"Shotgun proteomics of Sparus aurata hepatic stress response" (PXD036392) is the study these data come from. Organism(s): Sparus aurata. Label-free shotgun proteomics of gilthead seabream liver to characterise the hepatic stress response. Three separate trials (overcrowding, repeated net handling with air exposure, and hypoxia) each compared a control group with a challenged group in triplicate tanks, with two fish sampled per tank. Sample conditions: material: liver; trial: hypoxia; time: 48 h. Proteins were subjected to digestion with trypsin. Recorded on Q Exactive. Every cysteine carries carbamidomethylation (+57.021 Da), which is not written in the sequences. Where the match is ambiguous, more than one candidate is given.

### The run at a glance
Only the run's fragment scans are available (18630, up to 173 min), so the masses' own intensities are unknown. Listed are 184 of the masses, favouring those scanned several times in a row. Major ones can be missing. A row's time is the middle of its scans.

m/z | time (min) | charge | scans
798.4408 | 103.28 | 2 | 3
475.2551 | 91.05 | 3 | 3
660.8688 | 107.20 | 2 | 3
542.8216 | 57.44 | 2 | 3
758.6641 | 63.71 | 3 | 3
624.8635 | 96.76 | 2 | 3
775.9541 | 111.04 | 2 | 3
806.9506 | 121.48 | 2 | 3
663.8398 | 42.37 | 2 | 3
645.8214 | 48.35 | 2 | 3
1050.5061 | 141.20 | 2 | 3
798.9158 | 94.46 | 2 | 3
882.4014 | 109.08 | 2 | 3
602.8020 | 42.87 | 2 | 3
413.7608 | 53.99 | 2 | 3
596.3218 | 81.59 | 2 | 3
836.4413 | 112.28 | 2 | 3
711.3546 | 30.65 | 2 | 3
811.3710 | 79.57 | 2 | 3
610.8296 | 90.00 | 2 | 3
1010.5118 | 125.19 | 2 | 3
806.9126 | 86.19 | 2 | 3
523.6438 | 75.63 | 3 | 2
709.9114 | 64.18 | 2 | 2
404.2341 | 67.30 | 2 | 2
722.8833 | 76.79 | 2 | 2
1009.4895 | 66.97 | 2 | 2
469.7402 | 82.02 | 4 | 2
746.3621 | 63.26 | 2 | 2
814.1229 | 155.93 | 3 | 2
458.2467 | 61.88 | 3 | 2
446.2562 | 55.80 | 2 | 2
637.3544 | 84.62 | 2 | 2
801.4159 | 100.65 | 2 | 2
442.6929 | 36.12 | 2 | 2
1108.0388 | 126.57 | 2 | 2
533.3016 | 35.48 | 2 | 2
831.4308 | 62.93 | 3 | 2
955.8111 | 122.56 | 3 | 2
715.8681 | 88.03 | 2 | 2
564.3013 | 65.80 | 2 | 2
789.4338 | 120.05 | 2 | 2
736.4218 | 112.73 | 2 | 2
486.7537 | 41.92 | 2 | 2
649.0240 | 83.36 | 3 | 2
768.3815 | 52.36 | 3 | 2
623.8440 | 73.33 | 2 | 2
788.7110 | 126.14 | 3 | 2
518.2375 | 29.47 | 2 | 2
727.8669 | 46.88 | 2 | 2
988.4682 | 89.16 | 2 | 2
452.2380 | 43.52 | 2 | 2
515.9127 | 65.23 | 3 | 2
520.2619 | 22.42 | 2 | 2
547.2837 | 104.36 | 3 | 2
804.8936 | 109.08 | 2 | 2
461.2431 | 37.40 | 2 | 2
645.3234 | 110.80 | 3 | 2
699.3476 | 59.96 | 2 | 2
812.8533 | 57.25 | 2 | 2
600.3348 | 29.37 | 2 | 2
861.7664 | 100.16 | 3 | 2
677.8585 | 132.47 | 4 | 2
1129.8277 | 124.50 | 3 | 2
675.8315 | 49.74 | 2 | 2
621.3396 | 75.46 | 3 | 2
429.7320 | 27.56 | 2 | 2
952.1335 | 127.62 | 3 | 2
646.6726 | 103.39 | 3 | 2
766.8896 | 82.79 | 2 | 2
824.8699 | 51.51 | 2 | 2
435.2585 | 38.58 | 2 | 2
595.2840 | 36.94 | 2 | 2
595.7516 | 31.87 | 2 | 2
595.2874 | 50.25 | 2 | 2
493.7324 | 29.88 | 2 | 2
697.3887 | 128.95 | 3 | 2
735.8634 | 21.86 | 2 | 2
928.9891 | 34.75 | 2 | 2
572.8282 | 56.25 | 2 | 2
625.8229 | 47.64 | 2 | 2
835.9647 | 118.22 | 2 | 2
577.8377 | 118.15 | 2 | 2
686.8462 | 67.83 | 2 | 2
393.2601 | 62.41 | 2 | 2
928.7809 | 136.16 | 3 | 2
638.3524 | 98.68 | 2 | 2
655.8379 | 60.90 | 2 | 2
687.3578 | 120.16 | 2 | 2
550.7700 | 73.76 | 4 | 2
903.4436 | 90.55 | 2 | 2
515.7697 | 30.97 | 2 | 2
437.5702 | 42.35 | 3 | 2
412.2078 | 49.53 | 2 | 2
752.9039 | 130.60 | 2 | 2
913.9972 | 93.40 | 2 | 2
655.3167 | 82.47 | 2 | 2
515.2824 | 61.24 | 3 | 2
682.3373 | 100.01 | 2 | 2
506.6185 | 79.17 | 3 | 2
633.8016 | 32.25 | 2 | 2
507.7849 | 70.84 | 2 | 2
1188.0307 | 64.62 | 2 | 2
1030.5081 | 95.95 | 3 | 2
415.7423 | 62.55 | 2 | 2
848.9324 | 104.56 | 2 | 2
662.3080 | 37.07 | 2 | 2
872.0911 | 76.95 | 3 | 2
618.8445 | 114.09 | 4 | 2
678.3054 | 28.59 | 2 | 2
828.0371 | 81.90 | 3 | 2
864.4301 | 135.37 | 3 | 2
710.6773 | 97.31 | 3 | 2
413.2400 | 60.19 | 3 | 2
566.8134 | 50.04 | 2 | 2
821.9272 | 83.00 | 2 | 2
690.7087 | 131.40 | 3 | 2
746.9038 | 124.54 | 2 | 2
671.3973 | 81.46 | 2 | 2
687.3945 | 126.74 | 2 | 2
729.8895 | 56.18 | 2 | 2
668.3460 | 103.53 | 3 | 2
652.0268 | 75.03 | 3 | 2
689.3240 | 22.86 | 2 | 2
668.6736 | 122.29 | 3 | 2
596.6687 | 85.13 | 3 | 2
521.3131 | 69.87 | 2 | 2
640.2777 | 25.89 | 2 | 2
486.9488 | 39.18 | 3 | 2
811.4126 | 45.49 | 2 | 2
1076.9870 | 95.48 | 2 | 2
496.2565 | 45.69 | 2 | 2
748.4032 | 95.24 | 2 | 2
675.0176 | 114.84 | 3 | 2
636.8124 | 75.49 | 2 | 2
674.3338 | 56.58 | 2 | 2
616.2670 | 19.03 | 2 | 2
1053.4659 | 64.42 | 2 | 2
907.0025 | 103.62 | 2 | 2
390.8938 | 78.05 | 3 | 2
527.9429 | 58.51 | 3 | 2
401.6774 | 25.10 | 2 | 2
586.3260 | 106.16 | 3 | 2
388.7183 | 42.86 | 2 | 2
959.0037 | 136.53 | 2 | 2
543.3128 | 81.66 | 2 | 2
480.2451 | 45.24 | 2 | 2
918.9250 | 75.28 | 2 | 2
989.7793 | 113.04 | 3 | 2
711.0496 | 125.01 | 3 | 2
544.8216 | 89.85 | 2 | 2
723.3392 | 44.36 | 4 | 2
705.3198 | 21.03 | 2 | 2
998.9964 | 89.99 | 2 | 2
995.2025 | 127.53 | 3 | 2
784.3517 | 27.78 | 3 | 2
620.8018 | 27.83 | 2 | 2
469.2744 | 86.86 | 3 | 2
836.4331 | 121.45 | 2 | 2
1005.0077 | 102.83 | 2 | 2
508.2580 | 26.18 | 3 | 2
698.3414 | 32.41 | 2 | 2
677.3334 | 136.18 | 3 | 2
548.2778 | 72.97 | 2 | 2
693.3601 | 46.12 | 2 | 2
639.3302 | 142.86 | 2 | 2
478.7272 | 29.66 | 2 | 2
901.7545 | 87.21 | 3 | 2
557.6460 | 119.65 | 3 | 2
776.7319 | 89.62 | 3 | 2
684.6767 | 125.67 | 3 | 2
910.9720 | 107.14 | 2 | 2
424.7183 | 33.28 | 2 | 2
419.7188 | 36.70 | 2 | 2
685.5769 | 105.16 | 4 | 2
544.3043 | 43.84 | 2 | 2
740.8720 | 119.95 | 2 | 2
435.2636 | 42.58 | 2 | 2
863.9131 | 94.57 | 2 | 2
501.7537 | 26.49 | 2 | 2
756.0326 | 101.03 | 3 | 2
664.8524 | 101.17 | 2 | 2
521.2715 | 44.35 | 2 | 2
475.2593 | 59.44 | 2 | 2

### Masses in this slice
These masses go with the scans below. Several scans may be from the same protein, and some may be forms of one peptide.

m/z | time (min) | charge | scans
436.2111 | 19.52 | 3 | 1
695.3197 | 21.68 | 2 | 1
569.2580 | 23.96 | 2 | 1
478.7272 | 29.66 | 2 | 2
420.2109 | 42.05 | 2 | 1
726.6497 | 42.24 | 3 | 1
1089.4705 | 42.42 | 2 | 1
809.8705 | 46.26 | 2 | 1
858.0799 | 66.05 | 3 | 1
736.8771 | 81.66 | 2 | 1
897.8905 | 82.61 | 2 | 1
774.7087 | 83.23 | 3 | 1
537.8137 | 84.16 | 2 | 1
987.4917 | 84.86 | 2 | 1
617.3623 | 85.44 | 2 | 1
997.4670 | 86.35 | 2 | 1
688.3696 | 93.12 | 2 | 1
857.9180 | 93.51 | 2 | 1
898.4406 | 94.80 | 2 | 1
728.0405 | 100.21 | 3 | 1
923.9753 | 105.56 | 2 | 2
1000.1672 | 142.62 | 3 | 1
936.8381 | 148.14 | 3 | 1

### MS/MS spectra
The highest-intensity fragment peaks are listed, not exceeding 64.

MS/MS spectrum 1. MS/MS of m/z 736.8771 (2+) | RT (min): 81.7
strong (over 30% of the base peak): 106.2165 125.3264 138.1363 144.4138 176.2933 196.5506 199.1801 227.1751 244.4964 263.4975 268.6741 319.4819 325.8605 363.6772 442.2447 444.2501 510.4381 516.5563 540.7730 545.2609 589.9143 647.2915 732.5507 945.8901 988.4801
Peptide: ILEELDLDEQQK
Reliability: 0.90
Annotated peaks:
  647.2915 y5
  988.4801 y8
  227.1751 b2
  199.1801 a2

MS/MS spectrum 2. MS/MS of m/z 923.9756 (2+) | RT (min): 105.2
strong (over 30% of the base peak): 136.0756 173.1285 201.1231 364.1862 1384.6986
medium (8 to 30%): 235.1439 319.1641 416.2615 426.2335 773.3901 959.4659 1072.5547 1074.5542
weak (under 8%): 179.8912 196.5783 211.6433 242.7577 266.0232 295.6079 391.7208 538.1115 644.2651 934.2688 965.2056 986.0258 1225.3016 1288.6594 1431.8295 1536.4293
Peptide: TVYVPSGALWGGQDIQR
Reliability: 0.90
Annotated peaks:
  416.2615 y3
  773.3901 y7
  959.4659 y8
  1072.5547 y9
  1384.6986 y13
  201.1231 b2
  364.1862 b3
  1074.5542 b10
  173.1285 a2
  426.2335 internal PSGAL
  136.0756 imm Y

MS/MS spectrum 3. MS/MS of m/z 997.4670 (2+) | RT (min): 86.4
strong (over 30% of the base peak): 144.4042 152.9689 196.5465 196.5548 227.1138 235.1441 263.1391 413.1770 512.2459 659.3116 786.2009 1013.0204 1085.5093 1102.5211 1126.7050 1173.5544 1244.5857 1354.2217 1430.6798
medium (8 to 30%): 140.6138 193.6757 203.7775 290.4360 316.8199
Peptide: YVSSGAGGAAAQDSLFVADHA
Reliability: 0.90
Annotated peaks:
  227.1138 y2
  413.1770 y4
  512.2459 y5
  659.3116 y6
  1102.5211 y10
  1173.5544 y11
  1244.5857 y12
  263.1391 b2
  235.1441 a2

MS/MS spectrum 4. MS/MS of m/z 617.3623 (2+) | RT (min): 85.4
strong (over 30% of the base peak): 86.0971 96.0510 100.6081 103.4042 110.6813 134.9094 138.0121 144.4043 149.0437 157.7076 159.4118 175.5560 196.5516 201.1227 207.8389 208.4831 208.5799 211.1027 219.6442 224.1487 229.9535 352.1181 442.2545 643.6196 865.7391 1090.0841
Peptide: none found

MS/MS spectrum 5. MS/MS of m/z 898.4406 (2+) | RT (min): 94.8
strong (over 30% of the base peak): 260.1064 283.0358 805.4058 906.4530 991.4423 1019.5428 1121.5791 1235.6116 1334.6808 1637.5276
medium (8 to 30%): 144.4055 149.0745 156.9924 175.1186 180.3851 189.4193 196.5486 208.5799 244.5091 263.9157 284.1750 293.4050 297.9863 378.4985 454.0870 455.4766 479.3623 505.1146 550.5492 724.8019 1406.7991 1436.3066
Peptide: TTMQVDTLTTELSAER
Reliability: 0.90
Annotated peaks:
  175.1186 y1
  805.4058 y7
  906.4530 y8
  1019.5428 y9
  1235.6116 y11
  1334.6808 y12

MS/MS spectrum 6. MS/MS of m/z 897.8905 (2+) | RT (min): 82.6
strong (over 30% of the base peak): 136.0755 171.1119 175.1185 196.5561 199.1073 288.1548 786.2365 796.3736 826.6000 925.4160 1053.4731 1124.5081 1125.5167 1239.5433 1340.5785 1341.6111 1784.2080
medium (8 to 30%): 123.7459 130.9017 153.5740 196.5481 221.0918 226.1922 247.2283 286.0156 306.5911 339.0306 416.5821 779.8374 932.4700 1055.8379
Peptide: YGSFTDAQEACNYIR
Reliability: 0.99
Annotated peaks:
  175.1185 y1
  796.3736 y6
  925.4160 y7
  1053.4731 y8
  1124.5081 y9
  1239.5433 y10
  1340.5785 y11
  221.0918 b2
  136.0755 imm Y
  1125.5167 y9 isotope

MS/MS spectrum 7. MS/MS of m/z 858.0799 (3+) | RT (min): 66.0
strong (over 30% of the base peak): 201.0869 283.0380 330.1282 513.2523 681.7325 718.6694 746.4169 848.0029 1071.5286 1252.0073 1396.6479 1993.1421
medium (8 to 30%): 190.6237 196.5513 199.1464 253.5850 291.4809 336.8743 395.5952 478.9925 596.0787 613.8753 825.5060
Peptide: AEETPGSTGAGDRNEASPVPGQGLFK
Reliability: 0.60
Annotated peaks:
  746.4169 y7
  1071.5286 y22(2+)
  201.0869 b2
  330.1282 b3

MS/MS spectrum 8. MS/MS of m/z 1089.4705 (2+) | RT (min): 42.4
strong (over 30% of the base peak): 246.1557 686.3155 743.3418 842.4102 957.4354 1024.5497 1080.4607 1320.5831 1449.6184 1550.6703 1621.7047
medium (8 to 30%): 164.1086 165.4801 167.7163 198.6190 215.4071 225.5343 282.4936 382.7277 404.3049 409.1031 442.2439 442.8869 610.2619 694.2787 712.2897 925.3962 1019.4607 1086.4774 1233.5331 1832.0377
Peptide: EQAGGNATESFEDVGHSTDAR
Reliability: 0.99
Annotated peaks:
  246.1557 y2
  686.3155 y6
  743.3418 y7
  842.4102 y8
  957.4354 y9
  1086.4774 y10
  1320.5831 y12
  1449.6184 y13
  1550.6703 y14
  1621.7047 y15
  925.3962 y18(2+)
  610.2619 b7-H2O
  712.2897 b8-NH3
  1080.4607 p-H2O(2+)

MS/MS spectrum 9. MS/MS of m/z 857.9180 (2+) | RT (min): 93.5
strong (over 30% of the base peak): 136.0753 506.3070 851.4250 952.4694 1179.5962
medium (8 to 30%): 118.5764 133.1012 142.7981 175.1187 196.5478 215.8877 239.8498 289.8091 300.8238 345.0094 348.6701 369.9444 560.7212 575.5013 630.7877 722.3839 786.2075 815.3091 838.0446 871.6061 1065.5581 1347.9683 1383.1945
Peptide: AAYTENLTETDAFIR
Reliability: 0.99
Annotated peaks:
  175.1187 y1
  506.3070 y4
  722.3839 y6
  851.4250 y7
  952.4694 y8
  1065.5581 y9
  1179.5962 y10
  136.0753 imm Y

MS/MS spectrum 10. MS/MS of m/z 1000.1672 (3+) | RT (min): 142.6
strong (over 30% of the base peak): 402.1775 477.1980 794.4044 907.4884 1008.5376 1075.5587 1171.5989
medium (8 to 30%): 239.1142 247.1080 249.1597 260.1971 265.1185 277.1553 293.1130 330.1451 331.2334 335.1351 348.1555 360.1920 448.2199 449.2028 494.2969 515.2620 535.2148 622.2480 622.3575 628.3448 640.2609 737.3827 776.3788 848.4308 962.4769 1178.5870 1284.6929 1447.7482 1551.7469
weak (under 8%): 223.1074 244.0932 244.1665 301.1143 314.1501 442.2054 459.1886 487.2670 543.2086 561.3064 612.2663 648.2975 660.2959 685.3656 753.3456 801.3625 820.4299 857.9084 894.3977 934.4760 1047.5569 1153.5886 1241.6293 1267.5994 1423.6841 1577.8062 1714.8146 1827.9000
Peptide: THYIIGYNLPSYEYLYTLGDQYALK
Reliability: 0.99
Annotated peaks:
  260.1971 y2
  331.2334 y3
  494.2969 y4
  622.3575 y5
  737.3827 y6
  794.4044 y7
  907.4884 y8
  1008.5376 y9
  1171.5989 y10
  1284.6929 y11
  1447.7482 y12
  239.1142 b2
  402.1775 b3
  515.2620 b4
  628.3448 b5
  685.3656 b6
  848.4308 b7
  962.4769 b8
  1075.5587 b9
  1551.7469 b13
  776.3788 b13(2+)
  1714.8146 b14
  857.9084 b14(2+)
  1827.9000 b15
  360.1920 y6-H2O(2+)
  1153.5886 y10-H2O
  1241.6293 b11-H2O
  487.2670 a4
  934.4760 a8
  1047.5569 a9
  244.0932 internal DQ
  247.1080 internal YT-H2O
  249.1597 internal YI-CO
  265.1185 internal YT
  277.1553 internal YI
  293.1130 internal YE
  301.1143 internal GDQ
  330.1451 internal PSY-H2O
  335.1351 internal GYN
  348.1555 internal PSY
  448.2199 internal IGYN
  477.1980 internal PSYE
  543.2086 internal SYEY
  640.2609 internal PSYEY
  753.3456 internal PSYEYL

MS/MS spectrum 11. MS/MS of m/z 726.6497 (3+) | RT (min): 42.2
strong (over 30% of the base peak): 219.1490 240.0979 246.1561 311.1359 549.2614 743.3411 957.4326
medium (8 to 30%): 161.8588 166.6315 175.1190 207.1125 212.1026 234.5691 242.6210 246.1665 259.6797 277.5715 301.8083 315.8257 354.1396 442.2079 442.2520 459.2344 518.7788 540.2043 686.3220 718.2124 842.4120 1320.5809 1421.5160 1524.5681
Same neutral mass as scan 8, in a different charge state and at about the same time. The peaks in common include scan 8's y2, y6, y7, y8, y9 and y12.
Peptide: EQAGGNATESFEDVGHSTDAR
Reliability: 0.90
Annotated peaks:
  175.1190 y1
  246.1561 y2
  549.2614 y5
  686.3220 y6
  743.3411 y7
  842.4120 y8
  957.4326 y9
  1320.5809 y12
  240.0979 b2-H2O
  311.1359 b3-H2O
  540.2043 b6-NH3

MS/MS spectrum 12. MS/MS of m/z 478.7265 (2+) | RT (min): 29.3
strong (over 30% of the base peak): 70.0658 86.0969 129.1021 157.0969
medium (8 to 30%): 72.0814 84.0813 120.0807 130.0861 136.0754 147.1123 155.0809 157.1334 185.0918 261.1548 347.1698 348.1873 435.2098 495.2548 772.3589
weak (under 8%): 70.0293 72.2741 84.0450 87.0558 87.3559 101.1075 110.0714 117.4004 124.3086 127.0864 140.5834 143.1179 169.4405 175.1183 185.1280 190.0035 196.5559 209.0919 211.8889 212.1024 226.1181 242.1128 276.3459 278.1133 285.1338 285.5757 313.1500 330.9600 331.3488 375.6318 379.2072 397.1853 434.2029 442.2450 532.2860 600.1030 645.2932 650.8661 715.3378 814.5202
Peptide: SPGGYFSNK
Reliability: 0.99
Annotated peaks:
  147.1123 y1
  261.1548 y2
  348.1873 y3
  495.2548 y4
  715.3378 y6
  772.3589 y7
  435.2098 y8(2+)
  185.0918 b2
  242.1128 b3
  129.1021 y1-H2O
  130.0861 y1-NH3
  157.0969 a2
  127.0864 internal PG-CO
  155.0809 internal PG
  212.1024 internal PGG
  278.1133 internal GGY
  70.0658 imm P
  84.0813 imm K-NH3
  87.0558 imm N
  101.1075 imm K
  120.0807 imm F
  136.0754 imm Y

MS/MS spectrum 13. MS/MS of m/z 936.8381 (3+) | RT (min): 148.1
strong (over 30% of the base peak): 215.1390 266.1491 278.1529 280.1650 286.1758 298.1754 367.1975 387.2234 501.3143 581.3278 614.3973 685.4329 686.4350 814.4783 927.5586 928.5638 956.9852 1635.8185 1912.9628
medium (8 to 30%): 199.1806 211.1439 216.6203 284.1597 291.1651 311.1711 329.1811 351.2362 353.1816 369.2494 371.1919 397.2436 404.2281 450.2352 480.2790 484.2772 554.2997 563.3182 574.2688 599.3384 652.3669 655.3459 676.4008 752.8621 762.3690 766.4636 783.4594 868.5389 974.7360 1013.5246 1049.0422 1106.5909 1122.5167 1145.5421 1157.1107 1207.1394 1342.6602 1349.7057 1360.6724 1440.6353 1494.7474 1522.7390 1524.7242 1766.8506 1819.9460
Peptide: LPSVTTIAIPEGYNWRELLTYIMK
Reliability: 0.90
Annotated peaks:
  278.1529 y2
  554.2997 y4
  655.3459 y5
  1912.9628 y15
  956.9852 y15(2+)
  1013.5246 y16(2+)
  1049.0422 y17(2+)
  211.1439 b2
  298.1754 b3
  397.2436 b4
  599.3384 b6
  783.4594 b8
  280.1650 b3-H2O
  480.2790 b5-H2O
  581.3278 b6-H2O
  369.2494 a4
  266.1491 internal PSV-H2O
  284.1597 internal PSV
  286.1758 internal TIA
  387.2234 internal TTIA
Probable second peptide in the scan: ISQIQEYVDYNGGPGVQHIALNTSDIIEAIVNLR, charge 4, m/z 935.74; its peaks: b3 329.1811, y4 501.3143, y5 614.3973, y6 685.4329, y7 814.4783, y8 927.5586

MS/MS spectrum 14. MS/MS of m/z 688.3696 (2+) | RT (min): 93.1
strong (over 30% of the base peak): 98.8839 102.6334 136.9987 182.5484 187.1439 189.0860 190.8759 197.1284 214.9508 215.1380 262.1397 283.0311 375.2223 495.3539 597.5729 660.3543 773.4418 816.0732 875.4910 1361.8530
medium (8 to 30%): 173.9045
Peptide: LTSEATIADVLDK
Reliability: 0.90
Annotated peaks:
  262.1397 y2
  375.2223 y3
  660.3543 y6
  773.4418 y7
  215.1380 b2
  197.1284 b2-H2O
  187.1439 a2
  189.0860 internal TS

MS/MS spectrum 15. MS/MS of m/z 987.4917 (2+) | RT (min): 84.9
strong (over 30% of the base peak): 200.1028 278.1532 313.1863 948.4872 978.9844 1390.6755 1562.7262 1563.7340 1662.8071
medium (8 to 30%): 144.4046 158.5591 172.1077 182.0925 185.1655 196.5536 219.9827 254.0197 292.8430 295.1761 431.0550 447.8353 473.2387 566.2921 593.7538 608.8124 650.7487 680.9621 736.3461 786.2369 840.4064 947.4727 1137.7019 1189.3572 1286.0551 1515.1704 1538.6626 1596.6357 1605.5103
Peptide: QALVGDINTDRPGMLDMK
Reliability: 0.90
Annotated peaks:
  278.1532 y2
  947.4727 y8
  1390.6755 y12
  1562.7262 y14
  200.1028 b2
  313.1863 b3
  182.0925 b2-H2O
  295.1761 b3-H2O
  566.2921 b6-H2O
  840.4064 b16-NH3(2+)
  172.1077 a2
  978.9844 p-NH3(2+)
  1563.7340 y14 isotope

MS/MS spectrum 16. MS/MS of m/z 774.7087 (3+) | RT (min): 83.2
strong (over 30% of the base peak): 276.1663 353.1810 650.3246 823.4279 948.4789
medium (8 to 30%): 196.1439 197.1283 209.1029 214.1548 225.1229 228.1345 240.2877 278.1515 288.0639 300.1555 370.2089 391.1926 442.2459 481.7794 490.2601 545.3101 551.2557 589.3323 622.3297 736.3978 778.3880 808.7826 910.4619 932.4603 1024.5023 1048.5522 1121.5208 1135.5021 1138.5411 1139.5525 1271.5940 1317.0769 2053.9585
Peptide: AHGDGLVQGTTFNNSSFVVDTR
Reliability: 0.99
Annotated peaks:
  276.1663 y2
  391.1926 y3
  490.2601 y4
  589.3323 y5
  736.3978 y6
  823.4279 y7
  910.4619 y8
  1024.5023 y9
  1138.5411 y10
  209.1029 b2
  551.2557 b6
  650.3246 b7
  778.3880 b8
  1121.5208 y10-NH3
  622.3297 a7
  228.1345 internal VQ
  1139.5525 y10 isotope

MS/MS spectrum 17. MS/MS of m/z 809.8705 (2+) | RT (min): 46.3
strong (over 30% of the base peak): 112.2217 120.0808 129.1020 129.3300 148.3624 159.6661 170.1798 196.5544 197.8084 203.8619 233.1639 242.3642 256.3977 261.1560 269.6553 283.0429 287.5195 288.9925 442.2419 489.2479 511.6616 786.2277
Peptide: LFEGENAHMTPMNK
Reliability: 0.60
Annotated peaks:
  489.2479 y4
  261.1560 b2
  129.1020 y1-H2O
  233.1639 a2
  120.0808 imm F

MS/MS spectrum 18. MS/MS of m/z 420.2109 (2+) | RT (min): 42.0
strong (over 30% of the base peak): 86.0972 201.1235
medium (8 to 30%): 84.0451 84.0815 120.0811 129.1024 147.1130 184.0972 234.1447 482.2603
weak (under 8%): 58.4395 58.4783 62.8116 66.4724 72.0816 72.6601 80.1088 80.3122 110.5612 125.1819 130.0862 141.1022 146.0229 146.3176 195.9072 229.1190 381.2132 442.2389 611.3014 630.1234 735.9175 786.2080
Peptide: DLETFSK
Reliability: 0.90
Annotated peaks:
  147.1130 y1
  234.1447 y2
  381.2132 y3
  482.2603 y4
  611.3014 y5
  229.1190 b2
  129.1024 y1-H2O
  130.0862 y1-NH3
  201.1235 a2
  84.0451 imm E-H2O
  84.0815 imm K-NH3
  86.0972 imm L/I
  120.0811 imm F

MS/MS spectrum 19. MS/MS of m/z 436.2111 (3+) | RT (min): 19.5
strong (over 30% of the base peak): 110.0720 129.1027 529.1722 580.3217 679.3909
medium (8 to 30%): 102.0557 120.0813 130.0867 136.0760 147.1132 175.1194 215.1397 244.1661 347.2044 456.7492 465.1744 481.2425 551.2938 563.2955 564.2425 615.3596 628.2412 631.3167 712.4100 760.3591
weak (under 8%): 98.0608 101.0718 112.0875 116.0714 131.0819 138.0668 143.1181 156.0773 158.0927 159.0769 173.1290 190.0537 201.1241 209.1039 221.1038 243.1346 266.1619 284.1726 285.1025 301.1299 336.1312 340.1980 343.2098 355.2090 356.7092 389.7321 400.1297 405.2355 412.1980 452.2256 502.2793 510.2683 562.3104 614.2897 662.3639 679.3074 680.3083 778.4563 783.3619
Peptide: HM(ox)DEVVNRYK
Reliability: 0.99
Annotated peaks:
  147.1132 y1
  580.3217 y4
  679.3909 y5
  340.1980 y5(2+)
  778.4563 y6
  389.7321 y6(2+)
  285.1025 b2
  400.1297 b3
  529.1722 b4
  628.2412 b5
  129.1027 y1-H2O
  130.0867 y1-NH3
  562.3104 y4-H2O
  563.2955 y4-NH3
  662.3639 y5-NH3
  221.1038 b2-CH4SO
  336.1312 b3-CH4SO
  465.1744 b4-CH4SO
  564.2425 b5-CH4SO
  102.0557 imm E
  110.0720 imm H
  112.0875 imm R-NH3
  136.0760 imm Y

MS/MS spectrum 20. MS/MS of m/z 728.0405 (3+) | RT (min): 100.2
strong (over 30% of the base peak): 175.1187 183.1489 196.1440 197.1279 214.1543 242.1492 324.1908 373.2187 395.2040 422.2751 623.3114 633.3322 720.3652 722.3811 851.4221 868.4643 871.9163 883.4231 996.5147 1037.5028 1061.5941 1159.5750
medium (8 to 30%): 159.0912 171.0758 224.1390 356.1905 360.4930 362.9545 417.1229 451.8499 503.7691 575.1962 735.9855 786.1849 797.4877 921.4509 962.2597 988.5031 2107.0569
Peptide: QLVVFQGNHYLYSPYPTR
Reliability: 0.99
Annotated peaks:
  175.1187 y1
  373.2187 y3
  633.3322 y5
  720.3652 y6
  883.4231 y7
  996.5147 y8
  1159.5750 y9
  871.9163 y14(2+)
  921.4509 y15(2+)
  242.1492 b2
  356.1905 y3-NH3
  224.1390 b2-H2O
  324.1908 b3-NH3
  422.2751 b4-H2O
  868.4643 b8-H2O
  214.1543 a2

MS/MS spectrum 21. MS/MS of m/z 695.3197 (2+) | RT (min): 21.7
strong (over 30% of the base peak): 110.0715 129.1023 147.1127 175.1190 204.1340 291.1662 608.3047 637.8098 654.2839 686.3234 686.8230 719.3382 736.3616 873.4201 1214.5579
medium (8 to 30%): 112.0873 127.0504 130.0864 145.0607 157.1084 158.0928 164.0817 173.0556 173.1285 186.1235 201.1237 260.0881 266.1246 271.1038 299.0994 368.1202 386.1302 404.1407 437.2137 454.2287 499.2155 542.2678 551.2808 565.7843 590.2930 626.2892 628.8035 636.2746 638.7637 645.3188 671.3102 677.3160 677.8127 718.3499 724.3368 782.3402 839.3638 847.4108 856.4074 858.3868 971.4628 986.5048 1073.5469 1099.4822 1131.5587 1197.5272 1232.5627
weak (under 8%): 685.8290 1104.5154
Peptide: N(deam)GSGSLHQGPYSGK
Reliability: 0.90
Annotated peaks:
  147.1127 y1
  204.1340 y2
  291.1662 y3
  454.2287 y4
  551.2808 y5
  608.3047 y6
  736.3616 y7
  873.4201 y8
  437.2137 y8(2+)
  986.5048 y9
  1073.5469 y10
  565.7843 y11(2+)
  637.8098 y13(2+)
  173.0556 b2
  260.0881 b3
  404.1407 b5
  654.2839 b7
  782.3402 b8
  839.3638 b9
  1099.4822 b11
  129.1023 y1-H2O
  130.0864 y1-NH3
  186.1235 y2-H2O
  590.2930 y6-H2O
  718.3499 y7-H2O
  719.3382 y7-NH3
  628.8035 y13-H2O(2+)
  299.0994 b4-H2O
  386.1302 b5-H2O
  499.2155 b6-H2O
  636.2746 b7-H2O
  145.0607 a2
  626.2892 a7
  686.3234 p-H2O(2+)
  173.1285 internal SL-CO
  201.1237 internal SL
  266.1246 internal HQ
  110.0715 imm H
  686.8230 p-H2O(2+) isotope

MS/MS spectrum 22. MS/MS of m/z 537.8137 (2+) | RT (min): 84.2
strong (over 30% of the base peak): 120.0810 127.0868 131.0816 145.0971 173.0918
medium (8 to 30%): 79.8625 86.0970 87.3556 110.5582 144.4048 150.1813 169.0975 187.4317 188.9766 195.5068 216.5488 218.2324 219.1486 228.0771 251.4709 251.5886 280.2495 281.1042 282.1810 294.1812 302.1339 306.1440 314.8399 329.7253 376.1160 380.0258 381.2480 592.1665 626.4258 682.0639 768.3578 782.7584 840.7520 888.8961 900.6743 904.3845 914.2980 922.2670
Peptide: TAEFPALVVK
Reliability: 0.90
Annotated peaks:
  626.4258 y6
  173.0918 b2
  302.1339 b3
  145.0971 a2
  282.1810 internal PAL
  381.2480 internal PALV
  86.0970 imm L/I
  120.0810 imm F

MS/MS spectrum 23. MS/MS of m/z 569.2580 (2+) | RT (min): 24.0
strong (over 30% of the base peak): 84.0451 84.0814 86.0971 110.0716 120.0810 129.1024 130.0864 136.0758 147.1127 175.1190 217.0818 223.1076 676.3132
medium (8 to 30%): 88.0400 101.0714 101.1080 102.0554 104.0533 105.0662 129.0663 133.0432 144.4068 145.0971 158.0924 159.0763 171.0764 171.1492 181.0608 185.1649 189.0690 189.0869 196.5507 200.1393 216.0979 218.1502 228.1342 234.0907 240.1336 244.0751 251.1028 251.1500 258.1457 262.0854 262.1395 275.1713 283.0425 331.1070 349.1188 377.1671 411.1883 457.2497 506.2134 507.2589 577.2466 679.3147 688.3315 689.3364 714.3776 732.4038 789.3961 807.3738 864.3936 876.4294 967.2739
Peptide: CTSIVAEDDK
Reliability: 0.99
Annotated peaks:
  147.1127 y1
  262.1395 y2
  377.1671 y3
  506.2134 y4
  577.2466 y5
  676.3132 y6
  789.3961 y7
  876.4294 y8
  262.0854 b2
  349.1188 b3
  129.1024 y1-H2O
  130.0864 y1-NH3
  244.0751 b2-H2O
  331.1070 b3-H2O
  133.0432 a1
  234.0907 a2
  84.0451 imm E-H2O
  84.0814 imm K-NH3
  86.0971 imm L/I
  88.0400 imm D
  101.1080 imm K
  102.0554 imm E

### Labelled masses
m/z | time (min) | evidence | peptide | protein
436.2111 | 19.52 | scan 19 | HM(ox)DEVVNRYK | RPN1
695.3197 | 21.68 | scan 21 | N(deam)GSGSLHQGPYSGK | HSD17B4
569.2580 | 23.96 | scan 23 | CTSIVAEDDK | ASAH1
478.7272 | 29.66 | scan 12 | SPGGYFSNK | AGXT
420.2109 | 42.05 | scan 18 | DLETFSK | Protein disulfide-isomerase (A0A671XF93)
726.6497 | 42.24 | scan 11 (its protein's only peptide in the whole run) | EQAGGNATESFEDVGHSTDAR | CYB5A (rests on one peptide)
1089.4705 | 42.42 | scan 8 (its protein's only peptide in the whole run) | EQAGGNATESFEDVGHSTDAR | CYB5A (rests on one peptide)
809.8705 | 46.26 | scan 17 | LFEGENAHMTPMNK (uncertain) | IQGAP2, if the peptide is right
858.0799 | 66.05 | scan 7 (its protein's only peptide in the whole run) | AEETPGSTGAGDRNEASPVPGQGLFK (uncertain) | CRLS1, if the peptide is right (rests on one peptide)
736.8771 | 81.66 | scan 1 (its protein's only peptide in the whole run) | ILEELDLDEQQK | map2k2b (rests on one peptide)
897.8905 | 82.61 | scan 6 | YGSFTDAQEACNYIR | GART
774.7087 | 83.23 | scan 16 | AHGDGLVQGTTFNNSSFVVDTR | FLNB
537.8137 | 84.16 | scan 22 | TAEFPALVVK | GART
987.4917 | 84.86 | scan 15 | QALVGDINTDRPGMLDMK | ACBD7
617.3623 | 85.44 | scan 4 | no label | -
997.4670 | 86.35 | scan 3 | YVSSGAGGAAAQDSLFVADHA | ALDOA
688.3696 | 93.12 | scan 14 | LTSEATIADVLDK | HSD17B4
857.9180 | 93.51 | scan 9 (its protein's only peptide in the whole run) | AAYTENLTETDAFIR | CASP6 (rests on one peptide)
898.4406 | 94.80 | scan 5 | TTMQVDTLTTELSAER | MYH10
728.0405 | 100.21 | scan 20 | QLVVFQGNHYLYSPYPTR | RPN1
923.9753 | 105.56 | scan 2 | TVYVPSGALWGGQDIQR | aspdh
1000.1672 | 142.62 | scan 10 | THYIIGYNLPSYEYLYTLGDQYALK | RPN1
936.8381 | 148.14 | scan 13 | LPSVTTIAIPEGYNWRELLTYIMK | AGXT

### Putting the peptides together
- Scans 6 and 22: 2 peptides of Trifunctional purine biosynthetic protein adenosine-3 (GART, A0A671XRT1). These scans cover residues 124-148 of its 1010 residues.
- Scans 10, 19 and 20: 3 peptides of Dolichyl-diphosphooligosaccharide--protein glycosyltransferase subunit 1 (RPN1, A0A671VF76). These scans cover residues 149-166, 325-349 and 492-501 of its 604 residues.
- Scans 12 and 13: 2 peptides of Alanine--glyoxylate aminotransferase (AGXT, A0A671UVS9). These scans cover residues 225-233 and 415-438 of its 489 residues.
- Scans 14 and 21: 2 peptides of Peroxisomal multifunctional enzyme type 2 (HSD17B4, A0A671UV56). These scans cover residues 422-434 and 669-682 of its 735 residues.